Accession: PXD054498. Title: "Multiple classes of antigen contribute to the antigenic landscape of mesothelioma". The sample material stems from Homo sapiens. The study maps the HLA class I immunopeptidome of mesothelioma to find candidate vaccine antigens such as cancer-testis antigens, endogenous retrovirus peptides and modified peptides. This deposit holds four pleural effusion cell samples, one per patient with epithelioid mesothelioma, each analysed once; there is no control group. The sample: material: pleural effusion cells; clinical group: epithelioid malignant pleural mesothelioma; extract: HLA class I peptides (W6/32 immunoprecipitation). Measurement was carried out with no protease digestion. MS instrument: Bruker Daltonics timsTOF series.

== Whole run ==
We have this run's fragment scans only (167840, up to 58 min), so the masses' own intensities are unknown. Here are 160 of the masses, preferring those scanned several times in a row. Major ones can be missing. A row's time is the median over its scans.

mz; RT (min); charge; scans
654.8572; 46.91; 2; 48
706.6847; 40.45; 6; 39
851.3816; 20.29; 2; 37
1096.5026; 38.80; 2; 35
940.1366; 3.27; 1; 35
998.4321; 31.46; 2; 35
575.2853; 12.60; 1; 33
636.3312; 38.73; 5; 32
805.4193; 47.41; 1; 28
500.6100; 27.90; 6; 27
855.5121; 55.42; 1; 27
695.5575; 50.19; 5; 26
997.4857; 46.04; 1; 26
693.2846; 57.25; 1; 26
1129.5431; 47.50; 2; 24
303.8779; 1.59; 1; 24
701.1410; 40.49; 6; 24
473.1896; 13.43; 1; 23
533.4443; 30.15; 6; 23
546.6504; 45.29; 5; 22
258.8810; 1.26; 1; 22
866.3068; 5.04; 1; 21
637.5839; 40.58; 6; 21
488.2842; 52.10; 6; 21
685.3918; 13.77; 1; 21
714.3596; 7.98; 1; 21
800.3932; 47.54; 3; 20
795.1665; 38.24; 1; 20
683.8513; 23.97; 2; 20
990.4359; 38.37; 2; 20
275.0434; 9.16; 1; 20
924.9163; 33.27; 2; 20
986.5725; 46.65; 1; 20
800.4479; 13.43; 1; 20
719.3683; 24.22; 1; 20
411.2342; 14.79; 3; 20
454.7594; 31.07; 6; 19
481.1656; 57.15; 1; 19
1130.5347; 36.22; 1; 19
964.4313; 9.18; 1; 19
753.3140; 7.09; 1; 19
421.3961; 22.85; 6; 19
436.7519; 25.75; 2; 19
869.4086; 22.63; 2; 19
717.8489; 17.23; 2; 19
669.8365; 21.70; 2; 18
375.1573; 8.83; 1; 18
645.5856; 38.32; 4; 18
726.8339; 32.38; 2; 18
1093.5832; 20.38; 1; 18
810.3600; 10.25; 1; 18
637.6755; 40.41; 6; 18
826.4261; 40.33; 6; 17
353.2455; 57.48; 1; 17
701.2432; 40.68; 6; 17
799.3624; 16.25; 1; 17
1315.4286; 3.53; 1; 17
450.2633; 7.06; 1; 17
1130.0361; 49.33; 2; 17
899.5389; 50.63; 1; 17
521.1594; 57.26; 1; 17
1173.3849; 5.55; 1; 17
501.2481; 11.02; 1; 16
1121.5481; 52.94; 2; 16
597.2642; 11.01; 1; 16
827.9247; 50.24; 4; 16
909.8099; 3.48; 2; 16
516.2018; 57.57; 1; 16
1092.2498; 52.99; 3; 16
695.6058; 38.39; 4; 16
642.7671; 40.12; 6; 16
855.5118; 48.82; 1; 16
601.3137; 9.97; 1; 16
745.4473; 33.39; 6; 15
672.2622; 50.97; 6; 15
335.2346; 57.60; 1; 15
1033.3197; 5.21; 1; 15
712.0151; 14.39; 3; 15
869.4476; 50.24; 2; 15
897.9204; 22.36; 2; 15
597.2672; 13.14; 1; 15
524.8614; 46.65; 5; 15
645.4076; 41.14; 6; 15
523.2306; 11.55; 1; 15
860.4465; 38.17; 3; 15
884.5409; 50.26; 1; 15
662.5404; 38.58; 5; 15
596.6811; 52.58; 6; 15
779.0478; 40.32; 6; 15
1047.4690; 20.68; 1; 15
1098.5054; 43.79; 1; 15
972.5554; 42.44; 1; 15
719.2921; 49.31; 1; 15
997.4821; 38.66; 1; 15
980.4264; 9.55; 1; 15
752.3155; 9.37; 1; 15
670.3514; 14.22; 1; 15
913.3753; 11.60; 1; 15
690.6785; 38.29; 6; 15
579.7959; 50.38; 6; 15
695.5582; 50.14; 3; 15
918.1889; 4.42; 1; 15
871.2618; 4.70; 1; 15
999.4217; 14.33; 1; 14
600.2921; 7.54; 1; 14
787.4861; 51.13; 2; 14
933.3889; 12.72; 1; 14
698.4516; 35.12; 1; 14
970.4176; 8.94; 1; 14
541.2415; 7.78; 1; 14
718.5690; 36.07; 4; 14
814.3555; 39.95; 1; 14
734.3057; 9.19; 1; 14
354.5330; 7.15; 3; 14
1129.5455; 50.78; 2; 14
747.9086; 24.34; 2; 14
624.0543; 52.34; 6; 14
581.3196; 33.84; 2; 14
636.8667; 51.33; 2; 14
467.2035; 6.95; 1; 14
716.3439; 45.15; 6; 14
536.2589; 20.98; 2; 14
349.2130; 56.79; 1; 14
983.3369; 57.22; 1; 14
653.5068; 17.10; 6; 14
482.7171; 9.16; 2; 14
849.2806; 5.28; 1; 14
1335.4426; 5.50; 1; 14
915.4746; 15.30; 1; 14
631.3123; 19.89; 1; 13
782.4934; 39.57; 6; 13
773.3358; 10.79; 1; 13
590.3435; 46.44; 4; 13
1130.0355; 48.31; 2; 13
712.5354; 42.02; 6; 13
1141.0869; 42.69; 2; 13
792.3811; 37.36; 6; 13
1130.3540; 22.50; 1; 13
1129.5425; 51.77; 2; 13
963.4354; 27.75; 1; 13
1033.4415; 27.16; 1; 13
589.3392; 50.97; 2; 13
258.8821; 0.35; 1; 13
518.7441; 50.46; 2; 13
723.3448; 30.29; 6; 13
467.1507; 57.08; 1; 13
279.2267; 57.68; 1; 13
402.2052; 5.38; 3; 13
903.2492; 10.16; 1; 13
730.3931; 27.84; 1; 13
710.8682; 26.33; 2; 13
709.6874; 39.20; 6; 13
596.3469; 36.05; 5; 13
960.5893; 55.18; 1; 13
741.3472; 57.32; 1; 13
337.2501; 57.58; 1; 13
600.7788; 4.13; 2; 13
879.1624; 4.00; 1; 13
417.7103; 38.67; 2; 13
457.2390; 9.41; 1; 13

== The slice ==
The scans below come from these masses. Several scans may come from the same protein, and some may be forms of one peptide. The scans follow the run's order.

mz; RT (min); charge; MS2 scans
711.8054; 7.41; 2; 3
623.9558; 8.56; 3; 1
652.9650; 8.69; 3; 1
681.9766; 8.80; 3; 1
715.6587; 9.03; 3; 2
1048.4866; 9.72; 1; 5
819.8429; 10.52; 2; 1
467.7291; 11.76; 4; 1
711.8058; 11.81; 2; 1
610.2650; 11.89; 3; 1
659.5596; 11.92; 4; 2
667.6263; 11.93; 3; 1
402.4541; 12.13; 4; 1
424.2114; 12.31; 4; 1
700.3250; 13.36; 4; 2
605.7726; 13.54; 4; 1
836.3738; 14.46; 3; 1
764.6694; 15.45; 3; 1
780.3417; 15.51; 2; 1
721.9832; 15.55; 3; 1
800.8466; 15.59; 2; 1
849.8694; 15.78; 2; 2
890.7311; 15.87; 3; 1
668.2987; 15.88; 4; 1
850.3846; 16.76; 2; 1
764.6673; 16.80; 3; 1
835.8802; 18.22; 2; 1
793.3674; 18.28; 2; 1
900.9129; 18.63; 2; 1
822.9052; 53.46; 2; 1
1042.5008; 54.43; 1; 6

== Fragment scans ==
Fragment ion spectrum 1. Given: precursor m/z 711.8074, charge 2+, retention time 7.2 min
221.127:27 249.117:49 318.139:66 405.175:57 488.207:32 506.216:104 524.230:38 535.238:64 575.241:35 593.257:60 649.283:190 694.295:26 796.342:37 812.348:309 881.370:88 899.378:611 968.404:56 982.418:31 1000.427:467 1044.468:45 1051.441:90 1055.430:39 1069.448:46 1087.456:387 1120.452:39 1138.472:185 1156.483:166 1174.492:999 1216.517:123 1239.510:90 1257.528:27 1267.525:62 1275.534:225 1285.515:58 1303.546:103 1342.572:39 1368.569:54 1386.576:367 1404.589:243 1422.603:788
Peak identities: 221.13: a2 | 249.12: b2 | 318.14: b3-H2O | 405.18: b4-H2O | 506.22: b5-H2O | 524.23: b5 | 535.24: y5 | 593.26: b6-H2O | 649.28: y6 | 812.35: y7 | 881.37: y8-H2O | 899.38: y8 | 982.42: y9-H2O | 1000.43: y9 | 1044.47: b9 | 1069.45: y10-H2O | 1087.46: y10 | 1156.48: y11-H2O | 1174.49: y11 | 1216.52: b11 | 1257.53: y12-H2O | 1275.53: y12 | 1303.55: b12 | 1422.60: p
Peptide matches:
* FTSSTSYNRGDST (prob. 0.99)
Source protein: Fibrinogen alpha chain (FGA, P02671)

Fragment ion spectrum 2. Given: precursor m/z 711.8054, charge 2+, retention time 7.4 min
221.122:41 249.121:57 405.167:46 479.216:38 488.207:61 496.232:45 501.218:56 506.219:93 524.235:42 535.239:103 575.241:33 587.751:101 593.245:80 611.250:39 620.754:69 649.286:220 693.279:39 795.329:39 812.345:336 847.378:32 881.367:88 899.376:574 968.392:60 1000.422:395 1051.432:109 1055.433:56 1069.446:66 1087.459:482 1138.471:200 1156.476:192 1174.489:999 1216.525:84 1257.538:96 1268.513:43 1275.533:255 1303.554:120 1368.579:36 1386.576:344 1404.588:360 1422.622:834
Same precursor as scan 1 and at about the same time. Shared peaks include that scan's y5, y6, y7, y8, y9, y10, y11 and y12.
Peak identities: 221.12: a2 | 249.12: b2 | 405.17: b4-H2O | 496.23: a5 | 506.22: b5-H2O | 524.24: b5 | 535.24: y5 | 587.75: y11++ | 593.25: b6-H2O | 649.29: y6 | 795.33: y7-NH3 | 812.35: y7 | 881.37: y8-H2O | 899.38: y8 | 1000.42: y9 | 1069.45: y10-H2O | 1087.46: y10 | 1156.48: y11-H2O | 1174.49: y11 | 1216.53: b11 | 1257.54: y12-H2O | 1275.53: y12 | 1303.55: b12
Peptide matches:
* FTSSTSYNRGDST (prob. 0.99)
Source protein: Fibrinogen alpha chain (FGA, P02671)

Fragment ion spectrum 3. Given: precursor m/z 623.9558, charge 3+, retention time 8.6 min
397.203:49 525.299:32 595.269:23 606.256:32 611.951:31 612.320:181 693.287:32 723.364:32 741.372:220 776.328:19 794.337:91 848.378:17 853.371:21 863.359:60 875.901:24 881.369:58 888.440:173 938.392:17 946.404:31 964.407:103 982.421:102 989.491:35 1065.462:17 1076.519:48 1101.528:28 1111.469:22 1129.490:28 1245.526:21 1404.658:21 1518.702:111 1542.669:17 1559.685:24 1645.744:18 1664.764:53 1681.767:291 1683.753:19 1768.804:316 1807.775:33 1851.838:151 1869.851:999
Peak identities: 397.20: y3 | 525.30: y4 | 723.36: y6-H2O | 741.37: y6 | 776.33: b7-H2O | 794.34: b7 | 853.37: b15-H2O++ | 863.36: b8-H2O | 875.90: y15-H2O++ | 881.37: b8 | 888.44: y7 | 964.41: b9-H2O | 982.42: b9 | 989.49: y8 | 1076.52: y9 | 1111.47: b10-H2O | 1129.49: b10 | 1404.66: y12 | 1518.70: y13 | 1542.67: b14-H2O | 1681.77: y14 | 1768.80: y15 | 1869.85: p
Peptide matches:
* TSYNRGDSTFESKSYK (prob. 0.99)
Source protein: Fibrinogen alpha chain (FGA, P02671)

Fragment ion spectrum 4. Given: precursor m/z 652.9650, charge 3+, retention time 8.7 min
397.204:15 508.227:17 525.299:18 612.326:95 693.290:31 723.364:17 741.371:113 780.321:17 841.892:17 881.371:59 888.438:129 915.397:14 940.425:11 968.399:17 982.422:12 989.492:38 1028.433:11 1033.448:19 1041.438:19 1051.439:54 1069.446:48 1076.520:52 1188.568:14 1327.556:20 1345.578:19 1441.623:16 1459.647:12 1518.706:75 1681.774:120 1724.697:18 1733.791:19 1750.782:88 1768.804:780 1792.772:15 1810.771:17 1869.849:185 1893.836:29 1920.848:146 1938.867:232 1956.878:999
Relative to scan 3, the neutral mass is about 87.03 Da heavier. Recurring here: scan 3's y4, y6, y7, y8, y9, y13, y14 and y15. Shifted by that mass: that scan's b7 to 881.37 (b8 here), b8 to 968.40 (b9 here), b9 to 1069.45 (b10 here).
Peak identities: 397.20: y3 | 525.30: y4 | 612.33: y5 | 723.36: y6-H2O | 741.37: y6 | 881.37: b8 | 888.44: y7 | 968.40: b9 | 989.49: y8 | 1041.44: a10 | 1051.44: b10-H2O | 1069.45: b10 | 1076.52: y9 | 1327.56: b12-H2O | 1518.71: y13 | 1681.77: y14 | 1750.78: y15-H2O | 1768.80: y15 | 1792.77: b16-H2O | 1810.77: b16 | 1869.85: y16 | 1956.88: p
Peptide matches:
* STSYNRGDSTFESKSYK (prob. 0.99)
Source protein: Fibrinogen alpha chain (FGA, P02671)

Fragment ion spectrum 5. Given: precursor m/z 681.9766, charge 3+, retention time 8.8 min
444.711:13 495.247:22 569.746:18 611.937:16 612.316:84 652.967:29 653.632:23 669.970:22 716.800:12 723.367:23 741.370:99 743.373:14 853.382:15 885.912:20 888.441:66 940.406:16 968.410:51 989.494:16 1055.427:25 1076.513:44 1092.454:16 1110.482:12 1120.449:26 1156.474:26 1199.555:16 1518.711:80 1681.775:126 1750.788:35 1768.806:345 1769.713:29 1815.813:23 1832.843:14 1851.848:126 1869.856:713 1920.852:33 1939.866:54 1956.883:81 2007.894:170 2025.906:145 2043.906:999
Compared with scan 4, this peptide measures about 87.03 Da heavier. Shared peaks include that scan's y6, y7, y8, y9, y13, y14, y15 and y16. Shifted by that mass: that scan's b8 to 968.41 (b9 here), b9 to 1055.43 (b10 here), b10 to 1156.47 (b11 here).
Peak identities: 444.71: y7++ | 495.25: y8++ | 569.75: b11-H2O++ | 612.32: y5 | 652.97: y17+++ | 716.80: b13++ | 723.37: y6-H2O | 741.37: y6 | 853.38: b8 | 888.44: y7 | 940.41: b17-H2O++ | 968.41: b9 | 989.49: y8 | 1055.43: b10 | 1076.51: y9 | 1156.47: b11 | 1518.71: y13 | 1681.78: y14 | 1750.79: y15-H2O | 1768.81: y15 | 1851.85: y16-H2O | 1869.86: y16 | 1939.87: y17-NH3 | 1956.88: y17 | 2043.91: p
Peptide matches:
* SSTSYNRGDSTFESKSYK (prob. 0.99)
Source protein: Fibrinogen alpha chain (FGA, P02671)

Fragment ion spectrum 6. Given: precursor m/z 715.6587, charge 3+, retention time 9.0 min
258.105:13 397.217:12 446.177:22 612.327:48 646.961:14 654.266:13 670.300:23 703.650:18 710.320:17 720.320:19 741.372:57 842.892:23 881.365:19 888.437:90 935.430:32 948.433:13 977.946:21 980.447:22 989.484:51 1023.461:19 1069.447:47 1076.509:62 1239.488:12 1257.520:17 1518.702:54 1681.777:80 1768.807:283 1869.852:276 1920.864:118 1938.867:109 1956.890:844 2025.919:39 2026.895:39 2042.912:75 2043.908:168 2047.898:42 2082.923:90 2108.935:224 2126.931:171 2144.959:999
Against scan 5, this peptide measures about 101.05 Da heavier. Recurring here: that scan's y7, y8, y9, y13, y14, y15, y16 and y17. Shifted by that mass: scan 5's b9 to 1069.45 (b10 here), b11 to 1257.52 (b12 here).
Peak identities: 258.11: b3-H2O | 446.18: b5-H2O | 612.33: y5 | 741.37: y6 | 888.44: y7 | 935.43: y16++ | 989.48: y8 | 1069.45: b10 | 1076.51: y9 | 1257.52: b12 | 1518.70: y13 | 1681.78: y14 | 1768.81: y15 | 1869.85: y16 | 1938.87: y17-H2O | 1956.89: y17 | 2025.92: y18-H2O | 2026.90: y18-NH3 | 2043.91: y18 | 2144.96: p
Peptide matches:
* TSSTSYNRGDSTFESKSYK (prob. 0.99)
Source protein: Fibrinogen alpha chain (FGA, P02671)

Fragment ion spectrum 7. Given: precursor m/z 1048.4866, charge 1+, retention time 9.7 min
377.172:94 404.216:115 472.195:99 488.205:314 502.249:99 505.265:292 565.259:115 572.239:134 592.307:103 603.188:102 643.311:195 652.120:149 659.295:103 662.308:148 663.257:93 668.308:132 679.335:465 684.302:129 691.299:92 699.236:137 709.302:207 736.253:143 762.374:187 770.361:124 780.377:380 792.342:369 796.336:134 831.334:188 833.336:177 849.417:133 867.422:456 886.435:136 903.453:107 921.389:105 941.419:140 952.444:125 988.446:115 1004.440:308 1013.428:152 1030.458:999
Peak identities: 404.22: b3 | 505.27: b4 | 592.31: b5 | 662.31: b6-NH3 | 679.34: b6 | 762.37: b7-H2O | 780.38: b7 | 792.34: y7 | 849.42: b8-H2O | 867.42: b8 | 1030.46: p-H2O
Peptide matches:
* KQFTSSTSY (prob. 0.99)
Source protein: Fibrinogen alpha chain (FGA, P02671)

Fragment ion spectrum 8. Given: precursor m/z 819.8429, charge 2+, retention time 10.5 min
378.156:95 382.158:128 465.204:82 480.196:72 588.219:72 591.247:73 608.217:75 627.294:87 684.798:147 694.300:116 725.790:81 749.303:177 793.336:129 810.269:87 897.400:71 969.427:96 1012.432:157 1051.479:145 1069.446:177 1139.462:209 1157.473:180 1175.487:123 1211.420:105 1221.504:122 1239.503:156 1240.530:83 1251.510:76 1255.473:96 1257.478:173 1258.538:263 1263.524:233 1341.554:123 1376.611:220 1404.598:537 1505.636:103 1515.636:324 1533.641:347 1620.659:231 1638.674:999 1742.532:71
Compared with scan 6, this peptide measures about 506.28 Da lighter. The peaks in common include that scan's b10. Shifted by that mass: that scan's y7 to 382.16 (y3 here), y13 to 1012.43 (y9 here), y14 to 1175.49 (y10 here).
Peak identities: 382.16: y3 | 897.40: b8 | 1012.43: y9 | 1069.45: b10 | 1139.46: b11-NH3 | 1157.47: y10-H2O | 1175.49: y10 | 1239.50: b12-H2O | 1376.61: a13 | 1404.60: b13 | 1505.64: a14 | 1515.64: b14-H2O | 1533.64: b14 | 1638.67: p
Peptide matches:
* TSSTSYNRGDSTFES (prob. 0.99)
Source protein: Fibrinogen alpha chain (FGA, P02671)

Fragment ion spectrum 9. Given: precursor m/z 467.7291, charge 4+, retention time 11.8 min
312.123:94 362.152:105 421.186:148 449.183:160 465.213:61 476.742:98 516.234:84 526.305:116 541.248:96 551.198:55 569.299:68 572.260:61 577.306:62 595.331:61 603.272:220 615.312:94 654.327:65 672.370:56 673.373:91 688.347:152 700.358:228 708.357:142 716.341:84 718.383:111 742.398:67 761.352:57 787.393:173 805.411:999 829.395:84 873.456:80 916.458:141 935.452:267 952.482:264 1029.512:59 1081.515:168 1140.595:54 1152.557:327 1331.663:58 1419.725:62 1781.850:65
Peak identities: 312.12: b3 | 362.15: int SHH | 421.19: a4 | 449.18: b4 | 465.21: y5 | 476.74: y9++ | 526.31: int PSRGK | 541.25: y10++ | 603.27: b6 | 615.31: int PGIAEF | 688.35: a7 | 708.36: y7 | 716.34: b7 | 787.39: b8 | 805.41: y8 | 829.40: b16-H2O++ | 935.45: y9-NH3 | 952.48: y9 | 1081.52: y10 | 1152.56: y11 | 1419.73: y14
Peptide matches:
* SSHHPGIAEFPSRGKSSS (prob. 0.99)
Source protein: Fibrinogen alpha chain (FGA, P02671)

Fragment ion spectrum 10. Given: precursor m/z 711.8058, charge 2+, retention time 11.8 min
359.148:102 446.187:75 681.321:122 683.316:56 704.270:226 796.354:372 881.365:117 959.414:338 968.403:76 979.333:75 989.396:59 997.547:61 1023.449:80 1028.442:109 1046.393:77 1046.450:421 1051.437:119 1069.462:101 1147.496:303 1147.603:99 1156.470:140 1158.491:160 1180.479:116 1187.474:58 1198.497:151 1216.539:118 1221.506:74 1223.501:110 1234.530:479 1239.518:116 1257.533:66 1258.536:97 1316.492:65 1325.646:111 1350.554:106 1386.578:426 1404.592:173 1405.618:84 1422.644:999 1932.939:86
Against scan 8, the neutral mass is about 216.07 Da lighter. Recurring here: that scan's b10. Shifted by that mass: that scan's y9 to 796.35 (y7 here), y10 to 959.41 (y8 here).
Peak identities: 446.19: b5-H2O | 796.35: y7 | 959.41: y8 | 1028.44: y9-H2O | 1046.45: y9 | 1051.44: b10-H2O | 1069.46: b10 | 1147.50: y10 | 1156.47: b11 | 1234.53: y11 | 1239.52: b12-H2O | 1257.53: b12 | 1258.54: b12 isotope
Peptide matches:
* TSSTSYNRGDSTF (prob. 0.99)
Source protein: Fibrinogen alpha chain (FGA, P02671)

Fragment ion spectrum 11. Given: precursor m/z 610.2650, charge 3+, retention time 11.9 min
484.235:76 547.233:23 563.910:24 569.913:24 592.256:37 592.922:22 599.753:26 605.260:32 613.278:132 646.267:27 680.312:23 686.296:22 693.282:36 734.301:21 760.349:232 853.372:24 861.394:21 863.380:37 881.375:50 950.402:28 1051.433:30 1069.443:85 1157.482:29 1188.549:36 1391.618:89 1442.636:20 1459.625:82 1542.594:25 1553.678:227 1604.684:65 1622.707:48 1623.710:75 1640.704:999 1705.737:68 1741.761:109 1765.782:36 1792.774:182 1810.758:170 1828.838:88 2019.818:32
Relative to scan 4, this peptide measures about 128.10 Da lighter. Recurring here: scan 4's b8 and b10. Moved by the same mass: scan 4's y5 to 484.24 (y4 here), y6 to 613.28 (y5 here), y7 to 760.35 (y6 here), y8 to 861.39 (y7 here), y14 to 1553.68 (y13 here).
Peak identities: 484.24: y4 | 599.75: b11-H2O++ | 613.28: y5 | 760.35: y6 | 853.37: a8 | 861.39: y7 | 881.38: b8 | 950.40: b9-H2O | 1051.43: b10-H2O | 1069.44: b10 | 1553.68: y13 | 1622.71: y14-H2O | 1623.71: y14-NH3 | 1640.70: y14 | 1741.76: y15
Peptide matches:
* STSYNRGDSTFESKSY (prob. 0.99)
Source protein: Fibrinogen alpha chain (FGA, P02671)

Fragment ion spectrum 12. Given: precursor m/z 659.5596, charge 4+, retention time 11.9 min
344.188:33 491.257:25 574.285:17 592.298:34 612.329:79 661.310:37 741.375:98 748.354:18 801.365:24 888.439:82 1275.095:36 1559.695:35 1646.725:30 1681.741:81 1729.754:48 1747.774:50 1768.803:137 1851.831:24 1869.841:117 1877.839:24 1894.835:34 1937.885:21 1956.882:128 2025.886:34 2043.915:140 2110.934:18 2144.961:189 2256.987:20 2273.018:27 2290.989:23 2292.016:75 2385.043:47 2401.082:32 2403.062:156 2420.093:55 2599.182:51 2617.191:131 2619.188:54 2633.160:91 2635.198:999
Against scan 6, the neutral mass is about 490.26 Da heavier. The peaks in common include that scan's y5, y6, y7, y14, y15, y16, y17 and y18. Moved by the same mass: that scan's b10 to 1559.70 (b14 here), b12 to 1747.77 (b16 here).
Peak identities: 344.19: b3 | 491.26: b4 | 574.29: b5-H2O | 592.30: b5 | 612.33: y5 | 741.38: y6 | 748.35: b7-H2O | 888.44: y7 | 1559.70: b14 | 1646.73: b15 | 1681.74: y14 | 1729.75: b16-H2O | 1747.77: b16 | 1768.80: y15 | 1851.83: y16-H2O | 1869.84: y16 | 1877.84: b17-NH3 | 1894.84: b17 | 1956.88: y17 | 2025.89: y18-H2O | 2043.92: y18 | 2110.93: b19 | 2144.96: y19 | 2292.02: y20 | 2403.06: y21-NH3 | 2420.09: y21 | 2635.20: p
Peptide matches:
* SKQFTSSTSYNRGDSTFESKSYK (prob. 0.99)
Source protein: Fibrinogen alpha chain (FGA, P02671)

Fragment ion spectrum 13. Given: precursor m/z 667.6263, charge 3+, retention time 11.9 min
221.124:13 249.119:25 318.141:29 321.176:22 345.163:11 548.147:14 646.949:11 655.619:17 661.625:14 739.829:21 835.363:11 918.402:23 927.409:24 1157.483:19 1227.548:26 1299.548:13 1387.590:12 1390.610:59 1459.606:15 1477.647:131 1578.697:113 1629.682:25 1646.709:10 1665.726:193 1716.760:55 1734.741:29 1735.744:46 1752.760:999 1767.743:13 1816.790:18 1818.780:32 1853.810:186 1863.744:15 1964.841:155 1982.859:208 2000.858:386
Relative to scan 1, this peptide measures about 578.26 Da heavier. Recurring here: scan 1's b2. Moved by the same mass: scan 1's y6 to 1227.55 (y11 here), y7 to 1390.61 (y12 here), y8 to 1477.65 (y13 here), y9 to 1578.70 (y14 here), y10 to 1665.73 (y15 here).
Peak identities: 221.12: a2 | 249.12: b2 | 318.14: b3-H2O | 321.18: y3 | 661.63: p-H2O+++ | 918.40: y17-H2O++ | 927.41: y17++ | 1227.55: y11 | 1390.61: y12 | 1477.65: y13 | 1578.70: y14 | 1665.73: y15 | 1734.74: y16-H2O | 1735.74: y16-NH3 | 1752.76: y16 | 1767.74: b16 | 1853.81: y17 | 2000.86: p
Peptide matches:
* FTSSTSYNRGDSTFESKS (prob. 0.99)
Source protein: Fibrinogen alpha chain (FGA, P02671)

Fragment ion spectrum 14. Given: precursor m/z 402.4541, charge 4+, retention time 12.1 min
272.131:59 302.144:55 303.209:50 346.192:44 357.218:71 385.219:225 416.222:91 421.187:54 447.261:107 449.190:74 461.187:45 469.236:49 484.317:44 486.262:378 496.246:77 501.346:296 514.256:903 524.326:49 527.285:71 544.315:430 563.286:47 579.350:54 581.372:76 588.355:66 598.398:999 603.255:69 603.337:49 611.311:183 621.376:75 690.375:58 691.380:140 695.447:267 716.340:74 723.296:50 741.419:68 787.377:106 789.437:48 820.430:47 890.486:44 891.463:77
Against scan 9, this peptide measures about 261.10 Da lighter. The peaks in common include that scan's b4, b7 and b8. Moved by the same mass, divided by the ion's charge: that scan's y7 to 447.26 (y4 here), y8 to 544.32 (y5 here), y9 to 691.38 (y6 here), y9++ to 346.19 (y6++ here), y10 to 820.43 (y7 here).
Peak identities: 346.19: y6++ | 421.19: a4 | 447.26: y4 | 449.19: b4 | 527.29: y5-NH3 | 544.32: y5 | 603.26: b6 | 691.38: y6 | 716.34: b7 | 787.38: b8 | 820.43: y7 | 891.46: y8
Peptide matches:
* SSHHPGIAEFPSRGK (prob. 0.99)
Source protein: Fibrinogen alpha chain (FGA, P02671)

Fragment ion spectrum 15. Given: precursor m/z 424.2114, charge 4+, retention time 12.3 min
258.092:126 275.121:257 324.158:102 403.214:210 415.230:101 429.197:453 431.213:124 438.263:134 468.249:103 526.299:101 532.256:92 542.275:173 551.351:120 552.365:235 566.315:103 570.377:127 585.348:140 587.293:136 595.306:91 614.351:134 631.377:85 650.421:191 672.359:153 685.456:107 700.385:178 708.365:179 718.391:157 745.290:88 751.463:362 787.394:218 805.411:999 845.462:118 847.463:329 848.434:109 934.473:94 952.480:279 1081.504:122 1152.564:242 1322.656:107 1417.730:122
Relative to scan 9, the neutral mass is about 174.07 Da lighter. Recurring here: scan 9's y7, y8, y9, y10 and y11. Shifted by that mass: scan 9's b6 to 429.20 (b4 here), b7 to 542.28 (b5 here).
Peak identities: 275.12: b2 | 403.21: y8++ | 429.20: b4 | 468.25: y9-NH3++ | 526.30: int PSRGK | 532.26: y10-H2O++ | 542.28: b5 | 595.31: b6-H2O | 708.37: y7 | 787.39: y8-H2O | 805.41: y8 | 934.47: y9-H2O | 952.48: y9 | 1081.50: y10 | 1152.56: y11 | 1322.66: y13
Peptide matches:
* HHPGIAEFPSRGKSSS (prob. 0.99)
Source protein: Fibrinogen alpha chain (FGA, P02671)

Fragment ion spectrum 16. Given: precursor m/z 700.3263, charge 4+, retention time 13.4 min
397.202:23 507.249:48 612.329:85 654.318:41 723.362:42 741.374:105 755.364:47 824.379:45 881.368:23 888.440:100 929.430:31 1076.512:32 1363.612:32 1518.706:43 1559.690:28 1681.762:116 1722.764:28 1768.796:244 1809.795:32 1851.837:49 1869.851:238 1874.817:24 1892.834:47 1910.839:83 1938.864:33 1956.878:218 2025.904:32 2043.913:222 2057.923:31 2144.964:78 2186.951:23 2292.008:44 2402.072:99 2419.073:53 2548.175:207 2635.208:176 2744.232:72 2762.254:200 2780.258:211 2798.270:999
Compared with scan 12, the neutral mass is about 163.07 Da heavier. Shared peaks include scan 12's y7, y14, y15, y16, y17, y18, y19 and y20. Moved by the same mass: scan 12's b3 to 507.25 (b4 here), b4 to 654.32 (b5 here), b5 to 755.36 (b6 here), b14 to 1722.76 (b15 here), b15 to 1809.80 (b16 here).
Peak identities: 397.20: y3 | 507.25: b4 | 612.33: y5 | 654.32: b5 | 723.36: y6-H2O | 741.37: y6 | 755.36: b6 | 824.38: b7-H2O | 888.44: y7 | 929.43: b8 | 1076.51: y9 | 1518.71: y13 | 1681.76: y14 | 1722.76: b15 | 1768.80: y15 | 1809.80: b16 | 1851.84: y16-H2O | 1869.85: y16 | 1892.83: b17-H2O | 1910.84: b17 | 1938.86: y17-H2O | 1956.88: y17 | 2025.90: y18-H2O | 2043.91: y18 | 2057.92: b18 | 2144.96: y19 | 2186.95: b19 | 2292.01: y20 | 2402.07: b21 | 2548.18: y22 | 2635.21: y23 | 2798.27: p
Peptide matches:
* YSKQFTSSTSYNRGDSTFESKSYK (prob. 0.99)
Source protein: Fibrinogen alpha chain (FGA, P02671)

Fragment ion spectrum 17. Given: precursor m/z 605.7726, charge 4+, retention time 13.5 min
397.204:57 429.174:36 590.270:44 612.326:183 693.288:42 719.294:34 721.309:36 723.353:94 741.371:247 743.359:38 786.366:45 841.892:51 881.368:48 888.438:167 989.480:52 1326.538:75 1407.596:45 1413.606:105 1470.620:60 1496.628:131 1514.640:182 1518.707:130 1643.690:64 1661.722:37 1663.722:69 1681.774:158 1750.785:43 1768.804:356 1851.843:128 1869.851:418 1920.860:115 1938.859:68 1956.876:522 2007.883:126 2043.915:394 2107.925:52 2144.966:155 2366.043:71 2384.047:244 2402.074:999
Relative to scan 12, this peptide measures about 215.15 Da lighter. Shared peaks include that scan's y6, y7, y14, y15, y16, y17, y18 and y19.
Peak identities: 397.20: y3 | 590.27: y15+++ | 612.33: y5 | 721.31: b7-H2O | 723.35: y6-H2O | 741.37: y6 | 888.44: y7 | 989.48: y8 | 1326.54: b12-H2O | 1413.61: b13-H2O | 1514.64: b14-H2O | 1518.71: y13 | 1661.72: b15-H2O | 1663.72: y14-H2O | 1681.77: y14 | 1750.79: y15-H2O | 1768.80: y15 | 1851.84: y16-H2O | 1869.85: y16 | 1938.86: y17-H2O | 1956.88: y17 | 2043.92: y18 | 2144.97: y19
Peptide matches:
* QFTSSTSYNRGDSTFESKSYK (prob. 0.99)
Source protein: Fibrinogen alpha chain (FGA, P02671)

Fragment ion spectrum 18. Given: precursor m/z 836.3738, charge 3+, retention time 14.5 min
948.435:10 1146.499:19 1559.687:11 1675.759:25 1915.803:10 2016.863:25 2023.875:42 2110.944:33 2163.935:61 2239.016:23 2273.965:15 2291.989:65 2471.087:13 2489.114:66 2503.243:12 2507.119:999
Relative to scan 12, this peptide measures about 128.11 Da lighter. Recurring here: that scan's b14 and b19. Moved by the same mass: that scan's y18 to 1915.80 (y17 here), y19 to 2016.86 (y18 here), y20 to 2163.94 (y19 here), y21 to 2291.99 (y20 here).
Peak identities: 948.44: y8 | 1146.50: y20++ | 1559.69: b14 | 1915.80: y17 | 2016.86: y18 | 2023.88: b18 | 2110.94: b19 | 2163.94: y19 | 2239.02: b20 | 2273.97: y20-H2O | 2291.99: y20 | 2507.12: p
Peptide matches:
* SKQFTSSTSYNRGDSTFESKSY (prob. 0.90)
Source protein: Fibrinogen alpha chain (FGA, P02671)

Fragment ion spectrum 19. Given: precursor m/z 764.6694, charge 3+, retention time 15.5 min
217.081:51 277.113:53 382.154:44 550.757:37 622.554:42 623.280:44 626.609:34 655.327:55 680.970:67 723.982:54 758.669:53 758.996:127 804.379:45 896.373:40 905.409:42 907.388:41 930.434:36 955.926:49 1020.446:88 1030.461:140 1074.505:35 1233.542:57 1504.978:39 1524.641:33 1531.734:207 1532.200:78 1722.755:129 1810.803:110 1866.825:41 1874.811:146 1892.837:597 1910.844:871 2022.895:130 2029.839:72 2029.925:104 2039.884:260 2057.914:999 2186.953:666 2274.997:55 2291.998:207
Compared with scan 16, the neutral mass is about 506.29 Da lighter. The peaks in common include scan 16's b15, b17, b18 and b19. Shifted by that mass: scan 16's y7 to 382.15 (y3 here).
Peak identities: 217.08: y2-H2O | 277.11: int FE | 382.15: y3 | 550.76: b10-NH3++ | 758.67: p-H2O+++ | 759.00: p-NH3+++ | 804.38: b14++ | 896.37: b16-H2O++ | 905.41: b16++ | 955.93: b17++ | 1020.45: b18-H2O++ | 1030.46: b9 | 1722.76: b15 | 1892.84: b17-H2O | 1910.84: b17 | 2029.93: a18 | 2039.88: b18-H2O | 2057.91: b18 | 2186.95: b19 | 2292.00: p
Peptide matches:
* YSKQFTSSTSYNRGDSTFES (prob. 0.90)
Source protein: Fibrinogen alpha chain (FGA, P02671)

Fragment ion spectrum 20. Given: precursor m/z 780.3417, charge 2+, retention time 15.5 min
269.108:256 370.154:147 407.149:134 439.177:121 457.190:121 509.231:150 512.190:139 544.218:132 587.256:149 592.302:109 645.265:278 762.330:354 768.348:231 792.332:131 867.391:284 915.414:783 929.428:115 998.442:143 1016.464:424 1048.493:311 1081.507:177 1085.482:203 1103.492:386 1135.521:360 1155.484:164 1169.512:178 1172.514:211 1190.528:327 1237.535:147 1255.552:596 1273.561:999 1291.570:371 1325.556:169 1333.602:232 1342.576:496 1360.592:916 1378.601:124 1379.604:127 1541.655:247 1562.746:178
Against scan 7, the neutral mass is about 511.19 Da heavier. The peaks in common include that scan's y7. Shifted by that mass: scan 7's b3 to 915.41 (b8 here), b4 to 1016.46 (b9 here), b5 to 1103.49 (b10 here), b6 to 1190.53 (b11 here), b7 to 1291.57 (b12 here).
Peak identities: 269.11: y2 | 370.15: y3 | 407.15: b4-H2O | 439.18: y4-H2O | 457.19: y4 | 512.19: b5 | 544.22: y5 | 587.26: b11-NH3++ | 645.27: y6 | 768.35: b7 | 792.33: y7 | 915.41: b8 | 998.44: b9-H2O | 1016.46: b9 | 1048.49: y9 | 1085.48: b10-H2O | 1103.49: b10 | 1135.52: y10 | 1172.51: b11-H2O | 1190.53: b11 | 1273.56: b12-H2O | 1291.57: b12 | 1360.59: b13-H2O | 1378.60: b13 | 1379.60: b13 isotope
Peptide matches:
* SSSYSKQFTSSTSY (prob. 0.99)
Source protein: Fibrinogen alpha chain (FGA, P02671)

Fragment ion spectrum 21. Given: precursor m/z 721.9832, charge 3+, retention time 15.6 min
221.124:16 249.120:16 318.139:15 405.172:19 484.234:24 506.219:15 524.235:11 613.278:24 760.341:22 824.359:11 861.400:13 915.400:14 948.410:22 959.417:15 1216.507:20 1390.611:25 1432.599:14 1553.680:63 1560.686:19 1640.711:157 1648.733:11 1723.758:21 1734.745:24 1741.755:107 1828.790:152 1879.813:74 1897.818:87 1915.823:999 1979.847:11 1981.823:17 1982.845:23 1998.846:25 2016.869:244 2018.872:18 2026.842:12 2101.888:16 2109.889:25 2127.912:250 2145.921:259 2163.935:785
Relative to scan 13, this peptide measures about 163.07 Da heavier. The peaks in common include scan 13's b2. Moved by the same mass: scan 13's y11 to 1390.61 (y12 here), y12 to 1553.68 (y13 here), y13 to 1640.71 (y14 here), y14 to 1741.76 (y15 here), y15 to 1828.79 (y16 here).
Peak identities: 221.12: a2 | 249.12: b2 | 318.14: b3-H2O | 405.17: b4-H2O | 484.23: y4 | 506.22: b5-H2O | 524.24: b5 | 613.28: y5 | 760.34: y6 | 861.40: y7 | 948.41: y8 | 1216.51: b11 | 1390.61: y12 | 1553.68: y13 | 1640.71: y14 | 1723.76: y15-H2O | 1741.76: y15 | 1828.79: y16 | 1897.82: y17-H2O | 1915.82: y17 | 1982.85: b18 | 1998.85: y18-H2O | 2016.87: y18 | 2163.94: p
Peptide matches:
* FTSSTSYNRGDSTFESKSY (prob. 0.99)
Source protein: Fibrinogen alpha chain (FGA, P02671)

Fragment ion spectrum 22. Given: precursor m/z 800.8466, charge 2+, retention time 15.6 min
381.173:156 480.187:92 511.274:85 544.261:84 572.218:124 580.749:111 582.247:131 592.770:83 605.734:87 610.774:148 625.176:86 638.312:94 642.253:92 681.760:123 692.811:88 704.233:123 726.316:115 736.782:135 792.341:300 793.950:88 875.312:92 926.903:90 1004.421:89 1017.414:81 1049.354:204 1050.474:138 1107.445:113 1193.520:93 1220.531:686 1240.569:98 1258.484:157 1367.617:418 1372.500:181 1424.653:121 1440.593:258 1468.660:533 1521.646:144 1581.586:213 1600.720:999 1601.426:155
Peak identities: 381.17: y3 | 610.77: b12++ | 638.31: y6 | 692.81: y13++ | 726.32: b14-NH3++ | 792.34: p-NH3++ | 1107.45: b11 | 1220.53: b12 | 1367.62: b13 | 1468.66: b14 | 1600.72: p
Peptide matches:
* SETESRGSESGIFTN (prob. 0.99)
Source protein: Fibrinogen alpha chain (FGA, P02671)

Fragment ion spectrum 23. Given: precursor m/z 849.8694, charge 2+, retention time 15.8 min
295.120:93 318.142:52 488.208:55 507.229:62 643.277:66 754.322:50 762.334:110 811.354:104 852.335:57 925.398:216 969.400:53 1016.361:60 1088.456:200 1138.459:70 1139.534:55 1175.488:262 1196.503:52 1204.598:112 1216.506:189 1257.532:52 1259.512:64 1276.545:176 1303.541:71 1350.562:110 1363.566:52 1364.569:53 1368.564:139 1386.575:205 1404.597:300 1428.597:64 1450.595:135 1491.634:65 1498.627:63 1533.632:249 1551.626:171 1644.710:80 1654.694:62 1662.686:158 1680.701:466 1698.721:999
Relative to scan 1, the neutral mass is about 276.12 Da heavier. Recurring here: scan 1's b11 and b12. Shifted by that mass: scan 1's y5 to 811.35 (y7 here), y6 to 925.40 (y8 here), y7 to 1088.46 (y9 here), y8 to 1175.49 (y10 here), y9 to 1276.55 (y11 here).
Peak identities: 295.12: y2 | 318.14: b3-H2O | 643.28: b12-H2O++ | 811.35: y7 | 925.40: y8 | 1088.46: y9 | 1175.49: y10 | 1216.51: b11 | 1259.51: y11-NH3 | 1276.55: y11 | 1303.54: b12 | 1363.57: y12 | 1364.57: y12 isotope | 1386.58: b13-H2O | 1404.60: b13 | 1450.60: y13 | 1533.63: b14-H2O | 1698.72: p
Peptide matches:
* FTSSTSYNRGDSTFE (prob. 0.90)
Source protein: Fibrinogen alpha chain (FGA, P02671)

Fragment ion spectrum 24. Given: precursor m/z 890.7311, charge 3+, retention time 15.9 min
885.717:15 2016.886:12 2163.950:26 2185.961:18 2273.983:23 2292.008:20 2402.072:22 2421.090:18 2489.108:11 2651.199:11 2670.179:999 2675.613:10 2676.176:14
Against scan 18, the neutral mass is about 163.07 Da heavier. Recurring here: that scan's y18, y19 and y20. Shifted by that mass: scan 18's b19 to 2273.98 (b20 here), b20 to 2402.07 (b21 here).
Peak identities: 2016.89: y18 | 2163.95: y19 | 2273.98: b20 | 2292.01: y20 | 2402.07: b21 | 2489.11: b22 | 2670.18: p
Peptide matches:
* YSKQFTSSTSYNRGDSTFESKSY (prob. 0.90)
Source protein: Fibrinogen alpha chain (FGA, P02671)

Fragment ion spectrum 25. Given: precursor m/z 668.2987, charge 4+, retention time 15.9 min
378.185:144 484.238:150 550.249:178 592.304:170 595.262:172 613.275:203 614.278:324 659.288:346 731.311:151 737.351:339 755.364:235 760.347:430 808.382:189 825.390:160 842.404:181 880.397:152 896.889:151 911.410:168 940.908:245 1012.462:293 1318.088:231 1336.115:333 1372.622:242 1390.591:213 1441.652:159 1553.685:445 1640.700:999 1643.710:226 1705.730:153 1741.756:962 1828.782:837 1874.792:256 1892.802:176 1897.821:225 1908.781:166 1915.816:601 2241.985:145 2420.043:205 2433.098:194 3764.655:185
Against scan 16, the neutral mass is about 128.11 Da lighter. Shared peaks include scan 16's b6. Shifted by that mass: that scan's y6 to 613.28 (y5 here), y7 to 760.35 (y6 here), y13 to 1390.59 (y12 here), y14 to 1553.69 (y13 here), y15 to 1640.70 (y14 here).
Peak identities: 378.19: b6++ | 484.24: y4 | 550.25: b10-H2O++ | 595.26: y5-H2O | 613.28: y5 | 737.35: b6-H2O | 755.36: b6 | 760.35: y6 | 842.40: b7 | 896.89: b16-NH3++ | 911.41: b8-H2O | 1012.46: b9-H2O | 1372.62: y12-H2O | 1390.59: y12 | 1553.69: y13 | 1640.70: y14 | 1705.73: b15-NH3 | 1741.76: y15 | 1828.78: y16 | 1892.80: b17-H2O | 1897.82: y17-H2O | 1915.82: y17 | 2420.04: y21
Peptide matches:
* YSKQFTSSTSYNRGDSTFESKSY (prob. 0.90)
Source protein: Fibrinogen alpha chain (FGA, P02671)

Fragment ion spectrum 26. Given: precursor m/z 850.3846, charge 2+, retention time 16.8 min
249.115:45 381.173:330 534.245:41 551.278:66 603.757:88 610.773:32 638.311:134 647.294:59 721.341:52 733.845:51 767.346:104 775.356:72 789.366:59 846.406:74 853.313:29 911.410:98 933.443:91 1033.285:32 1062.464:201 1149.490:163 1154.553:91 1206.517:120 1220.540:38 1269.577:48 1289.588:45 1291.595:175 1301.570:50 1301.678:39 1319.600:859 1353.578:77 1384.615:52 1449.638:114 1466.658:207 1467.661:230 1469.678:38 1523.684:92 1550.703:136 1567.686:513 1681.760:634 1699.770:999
Compared with scan 22, this peptide measures about 99.08 Da heavier. Recurring here: that scan's y3 and y6. Moved by the same mass: scan 22's b11 to 1206.52 (b12 here), b12 to 1319.60 (b13 here).
Peak identities: 381.17: y3 | 534.25: y10++ | 551.28: y5 | 603.76: b12++ | 638.31: y6 | 733.85: b14++ | 767.35: y7 | 775.36: b15-H2O++ | 789.37: b7 | 846.41: b8 | 911.41: y9 | 933.44: b9 | 1062.46: b10 | 1149.49: b11 | 1154.55: y11 | 1206.52: b12 | 1291.60: a13 | 1301.57: b13-H2O | 1319.60: b13 | 1384.62: y13 | 1449.64: b14-NH3 | 1466.66: b14 | 1467.66: b14 isotope | 1550.70: b15-NH3 | 1567.69: b15 | 1699.77: p
Peptide matches:
* VSETESRGSESGIFTN (prob. 0.99)
Source protein: Fibrinogen alpha chain (FGA, P02671)

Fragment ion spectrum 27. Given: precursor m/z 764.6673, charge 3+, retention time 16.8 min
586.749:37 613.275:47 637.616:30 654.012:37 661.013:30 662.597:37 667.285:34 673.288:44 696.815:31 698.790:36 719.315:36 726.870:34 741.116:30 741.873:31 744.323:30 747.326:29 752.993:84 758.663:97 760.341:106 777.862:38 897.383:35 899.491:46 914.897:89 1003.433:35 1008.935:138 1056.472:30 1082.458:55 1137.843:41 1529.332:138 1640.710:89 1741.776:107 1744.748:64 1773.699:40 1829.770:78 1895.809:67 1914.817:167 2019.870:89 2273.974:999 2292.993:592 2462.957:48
Compared with scan 21, this peptide measures about 128.05 Da heavier. The peaks in common include that scan's y5, y6, y14 and y15.
Peak identities: 586.75: b10++ | 613.28: y5 | 758.66: p-H2O+++ | 760.34: y6 | 914.90: y16++ | 1003.43: b18-H2O++ | 1008.94: y18++ | 1082.46: y19++ | 1640.71: y14 | 1741.78: y15 | 1895.81: b17
Peptide matches:
* QFTSSTSYNRGDSTFESKSY (prob. 0.90)
Source protein: Fibrinogen alpha chain (FGA, P02671)

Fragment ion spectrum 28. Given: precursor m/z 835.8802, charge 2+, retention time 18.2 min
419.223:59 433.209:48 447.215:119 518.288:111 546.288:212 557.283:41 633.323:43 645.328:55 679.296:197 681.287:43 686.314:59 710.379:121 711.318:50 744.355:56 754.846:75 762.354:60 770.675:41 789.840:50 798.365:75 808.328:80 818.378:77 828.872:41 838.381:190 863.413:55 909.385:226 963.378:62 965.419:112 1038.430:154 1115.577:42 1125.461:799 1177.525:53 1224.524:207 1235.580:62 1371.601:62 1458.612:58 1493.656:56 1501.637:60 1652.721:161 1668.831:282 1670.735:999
Peak identities: 419.22: a4 | 433.21: int GEFV | 447.22: b4 | 518.29: a5 | 546.29: b5 | 633.32: b6 | 679.30: y7 | 686.31: y13++ | 744.36: b7-H2O | 754.85: b14++ | 762.35: b7 | 789.84: b15-NH3++ | 798.37: b15++ | 808.33: y8 | 863.41: b8 | 909.39: y9 | 1038.43: y10 | 1125.46: y11 | 1224.52: y12 | 1235.58: b11 | 1371.60: y13 | 1670.74: p
Peptide matches:
* LGEFVSETESRGSESG (prob. 0.99)
Source protein: Fibrinogen alpha chain (FGA, P02671)

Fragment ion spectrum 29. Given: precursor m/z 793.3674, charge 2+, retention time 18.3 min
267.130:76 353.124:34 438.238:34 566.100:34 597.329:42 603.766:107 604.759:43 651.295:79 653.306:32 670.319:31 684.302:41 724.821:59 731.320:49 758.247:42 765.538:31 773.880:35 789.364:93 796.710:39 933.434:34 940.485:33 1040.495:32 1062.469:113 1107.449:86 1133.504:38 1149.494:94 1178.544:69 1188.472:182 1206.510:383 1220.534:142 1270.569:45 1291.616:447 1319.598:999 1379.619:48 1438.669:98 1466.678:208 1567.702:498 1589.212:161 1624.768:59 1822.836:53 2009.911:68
Compared with scan 26, the neutral mass is about 114.03 Da lighter. The peaks in common include that scan's b7, b9, b10, b11, b12, b12++, b13 and b14. Moved by the same mass: scan 26's y7 to 653.31 (y6 here), y11 to 1040.50 (y10 here), y13 to 1270.57 (y12 here).
Peak identities: 267.13: y2 | 603.77: b12++ | 651.30: b13-H2O++ | 653.31: y6 | 724.82: b14-H2O++ | 789.36: b7 | 933.43: b9 | 1040.50: y10 | 1062.47: b10 | 1149.49: b11 | 1188.47: b12-H2O | 1206.51: b12 | 1270.57: y12 | 1291.62: a13 | 1319.60: b13 | 1438.67: a14 | 1466.68: b14
Peptide matches:
* VSETESRGSESGIFT (prob. 0.99)
Source protein: Fibrinogen alpha chain (FGA, P02671)

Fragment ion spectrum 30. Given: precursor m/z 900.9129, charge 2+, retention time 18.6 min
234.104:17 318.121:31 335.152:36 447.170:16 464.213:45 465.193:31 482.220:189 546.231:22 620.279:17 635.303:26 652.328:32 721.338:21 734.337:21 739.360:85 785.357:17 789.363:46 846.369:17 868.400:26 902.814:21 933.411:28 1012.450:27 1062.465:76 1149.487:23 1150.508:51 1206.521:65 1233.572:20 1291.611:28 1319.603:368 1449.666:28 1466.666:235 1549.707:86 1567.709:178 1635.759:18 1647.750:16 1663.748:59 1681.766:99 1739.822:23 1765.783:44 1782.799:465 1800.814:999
Relative to scan 26, this peptide measures about 101.06 Da heavier. Shared peaks include that scan's b7, b10, b11, b12, b13, b14 and b15. Shifted by that mass: that scan's y3 to 482.22 (y4 here), y5 to 652.33 (y6 here), y6 to 739.36 (y7 here), y7 to 868.40 (y8 here), y9 to 1012.45 (y10 here).
Peak identities: 234.10: y2 | 318.12: y3-NH3 | 335.15: y3 | 447.17: int SETE | 464.21: y4-H2O | 465.19: y4-NH3 | 482.22: y4 | 546.23: b5 | 635.30: y6-NH3 | 652.33: y6 | 721.34: y7-H2O | 734.34: y14-H2O++ | 739.36: y7 | 789.36: b7 | 846.37: b8 | 868.40: y8 | 933.41: b9 | 1012.45: y10 | 1062.47: b10 | 1149.49: b11 | 1150.51: y11-H2O | 1206.52: b12 | 1291.61: a13 | 1319.60: b13 | 1449.67: b14-NH3 | 1466.67: b14 | 1549.71: b15-H2O | 1567.71: b15 | 1663.75: b16-H2O | 1681.77: b16 | 1800.81: p
Peptide matches:
* VSETESRGSESGIFTNT (prob. 0.99)
Source protein: Fibrinogen alpha chain (FGA, P02671)

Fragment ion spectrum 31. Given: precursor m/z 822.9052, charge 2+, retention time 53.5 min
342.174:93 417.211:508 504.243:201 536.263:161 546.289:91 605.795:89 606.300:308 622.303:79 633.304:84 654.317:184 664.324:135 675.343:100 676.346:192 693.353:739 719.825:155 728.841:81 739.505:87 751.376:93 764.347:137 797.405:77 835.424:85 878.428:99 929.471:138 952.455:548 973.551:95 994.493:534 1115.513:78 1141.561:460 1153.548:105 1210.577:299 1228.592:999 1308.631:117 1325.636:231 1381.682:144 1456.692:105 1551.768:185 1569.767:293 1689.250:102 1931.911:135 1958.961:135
Peak identities: 417.21: y4 | 504.24: y5 | 546.29: b6 | 605.80: b12-H2O++ | 633.30: y6-H2O | 654.32: b13-H2O++ | 675.34: b7-H2O | 693.35: b7 | 728.84: b14++ | 952.46: y9 | 994.49: b10 | 1141.56: b11 | 1210.58: b12-H2O | 1228.59: b12 | 1308.63: b13-NH3 | 1325.64: b13 | 1456.69: b14 | 1551.77: b15-H2O | 1569.77: b15
Peptide matches:
* ASTGKTFPGFFSPMLG (prob. 0.99)
Source protein: Fibrinogen alpha chain (FGA, P02671)

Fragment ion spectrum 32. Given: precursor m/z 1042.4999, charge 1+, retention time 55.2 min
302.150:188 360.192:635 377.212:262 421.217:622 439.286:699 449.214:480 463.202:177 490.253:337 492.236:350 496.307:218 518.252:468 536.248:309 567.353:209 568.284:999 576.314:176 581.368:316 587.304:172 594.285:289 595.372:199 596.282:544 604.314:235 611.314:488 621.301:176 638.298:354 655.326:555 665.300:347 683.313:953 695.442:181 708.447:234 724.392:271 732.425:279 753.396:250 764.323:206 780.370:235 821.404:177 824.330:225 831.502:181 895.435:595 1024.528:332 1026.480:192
Peak identities: 302.15: b3 | 360.19: y3 | 421.22: a4 | 449.21: b4 | 463.20: int FSPM | 536.25: int PGFFS | 568.28: a5 | 594.29: y5 | 596.28: b5 | 655.33: a6 | 665.30: b6-H2O | 683.31: b6 | 780.37: b7 | 895.44: y8
Peptide matches:
* FPGFFSPML (prob. 0.99)
Source protein: Fibrinogen alpha chain (FGA, P02671)

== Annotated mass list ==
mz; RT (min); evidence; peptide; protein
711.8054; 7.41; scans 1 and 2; FTSSTSYNRGDST; FGA
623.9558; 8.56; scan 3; TSYNRGDSTFESKSYK; FGA
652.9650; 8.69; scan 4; STSYNRGDSTFESKSYK; FGA
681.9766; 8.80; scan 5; SSTSYNRGDSTFESKSYK; FGA
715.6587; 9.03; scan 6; TSSTSYNRGDSTFESKSYK; FGA
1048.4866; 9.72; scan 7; KQFTSSTSY; FGA
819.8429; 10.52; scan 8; TSSTSYNRGDSTFES; FGA
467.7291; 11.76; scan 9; SSHHPGIAEFPSRGKSSS; FGA
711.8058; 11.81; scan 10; TSSTSYNRGDSTF; FGA
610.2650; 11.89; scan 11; STSYNRGDSTFESKSY; FGA
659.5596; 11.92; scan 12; SKQFTSSTSYNRGDSTFESKSYK; FGA
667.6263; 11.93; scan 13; FTSSTSYNRGDSTFESKS; FGA
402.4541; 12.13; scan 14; SSHHPGIAEFPSRGK; FGA
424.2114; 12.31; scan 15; HHPGIAEFPSRGKSSS; FGA
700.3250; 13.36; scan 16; YSKQFTSSTSYNRGDSTFESKSYK; FGA
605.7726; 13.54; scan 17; QFTSSTSYNRGDSTFESKSYK; FGA
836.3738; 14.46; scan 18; SKQFTSSTSYNRGDSTFESKSY; FGA
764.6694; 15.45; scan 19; YSKQFTSSTSYNRGDSTFES; FGA
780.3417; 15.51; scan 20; SSSYSKQFTSSTSY; FGA
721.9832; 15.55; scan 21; FTSSTSYNRGDSTFESKSY; FGA
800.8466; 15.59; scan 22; SETESRGSESGIFTN; FGA
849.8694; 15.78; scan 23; FTSSTSYNRGDSTFE; FGA
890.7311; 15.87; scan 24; YSKQFTSSTSYNRGDSTFESKSY; FGA
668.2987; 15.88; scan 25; YSKQFTSSTSYNRGDSTFESKSY; FGA
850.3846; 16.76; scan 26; VSETESRGSESGIFTN; FGA
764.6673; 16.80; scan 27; QFTSSTSYNRGDSTFESKSY; FGA
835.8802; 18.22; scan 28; LGEFVSETESRGSESG; FGA
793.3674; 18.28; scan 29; VSETESRGSESGIFT; FGA
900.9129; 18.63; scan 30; VSETESRGSESGIFTNT; FGA
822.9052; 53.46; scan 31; ASTGKTFPGFFSPMLG; FGA
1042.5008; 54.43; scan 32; FPGFFSPML; FGA

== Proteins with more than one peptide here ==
- Scans 1, 2, 3, 4, 5, 6, 7, 8, 9, 10, 11, 12, 13, 14, 15, 16, 17, 18, 19, 20, 21, 22, 23, 24, 25, 26, 27, 28, 29, 30, 31 and 32: 30 peptides of Fibrinogen alpha chain (FGA, P02671). These scans cover residues 523-557 and 561-602 of its 866 residues.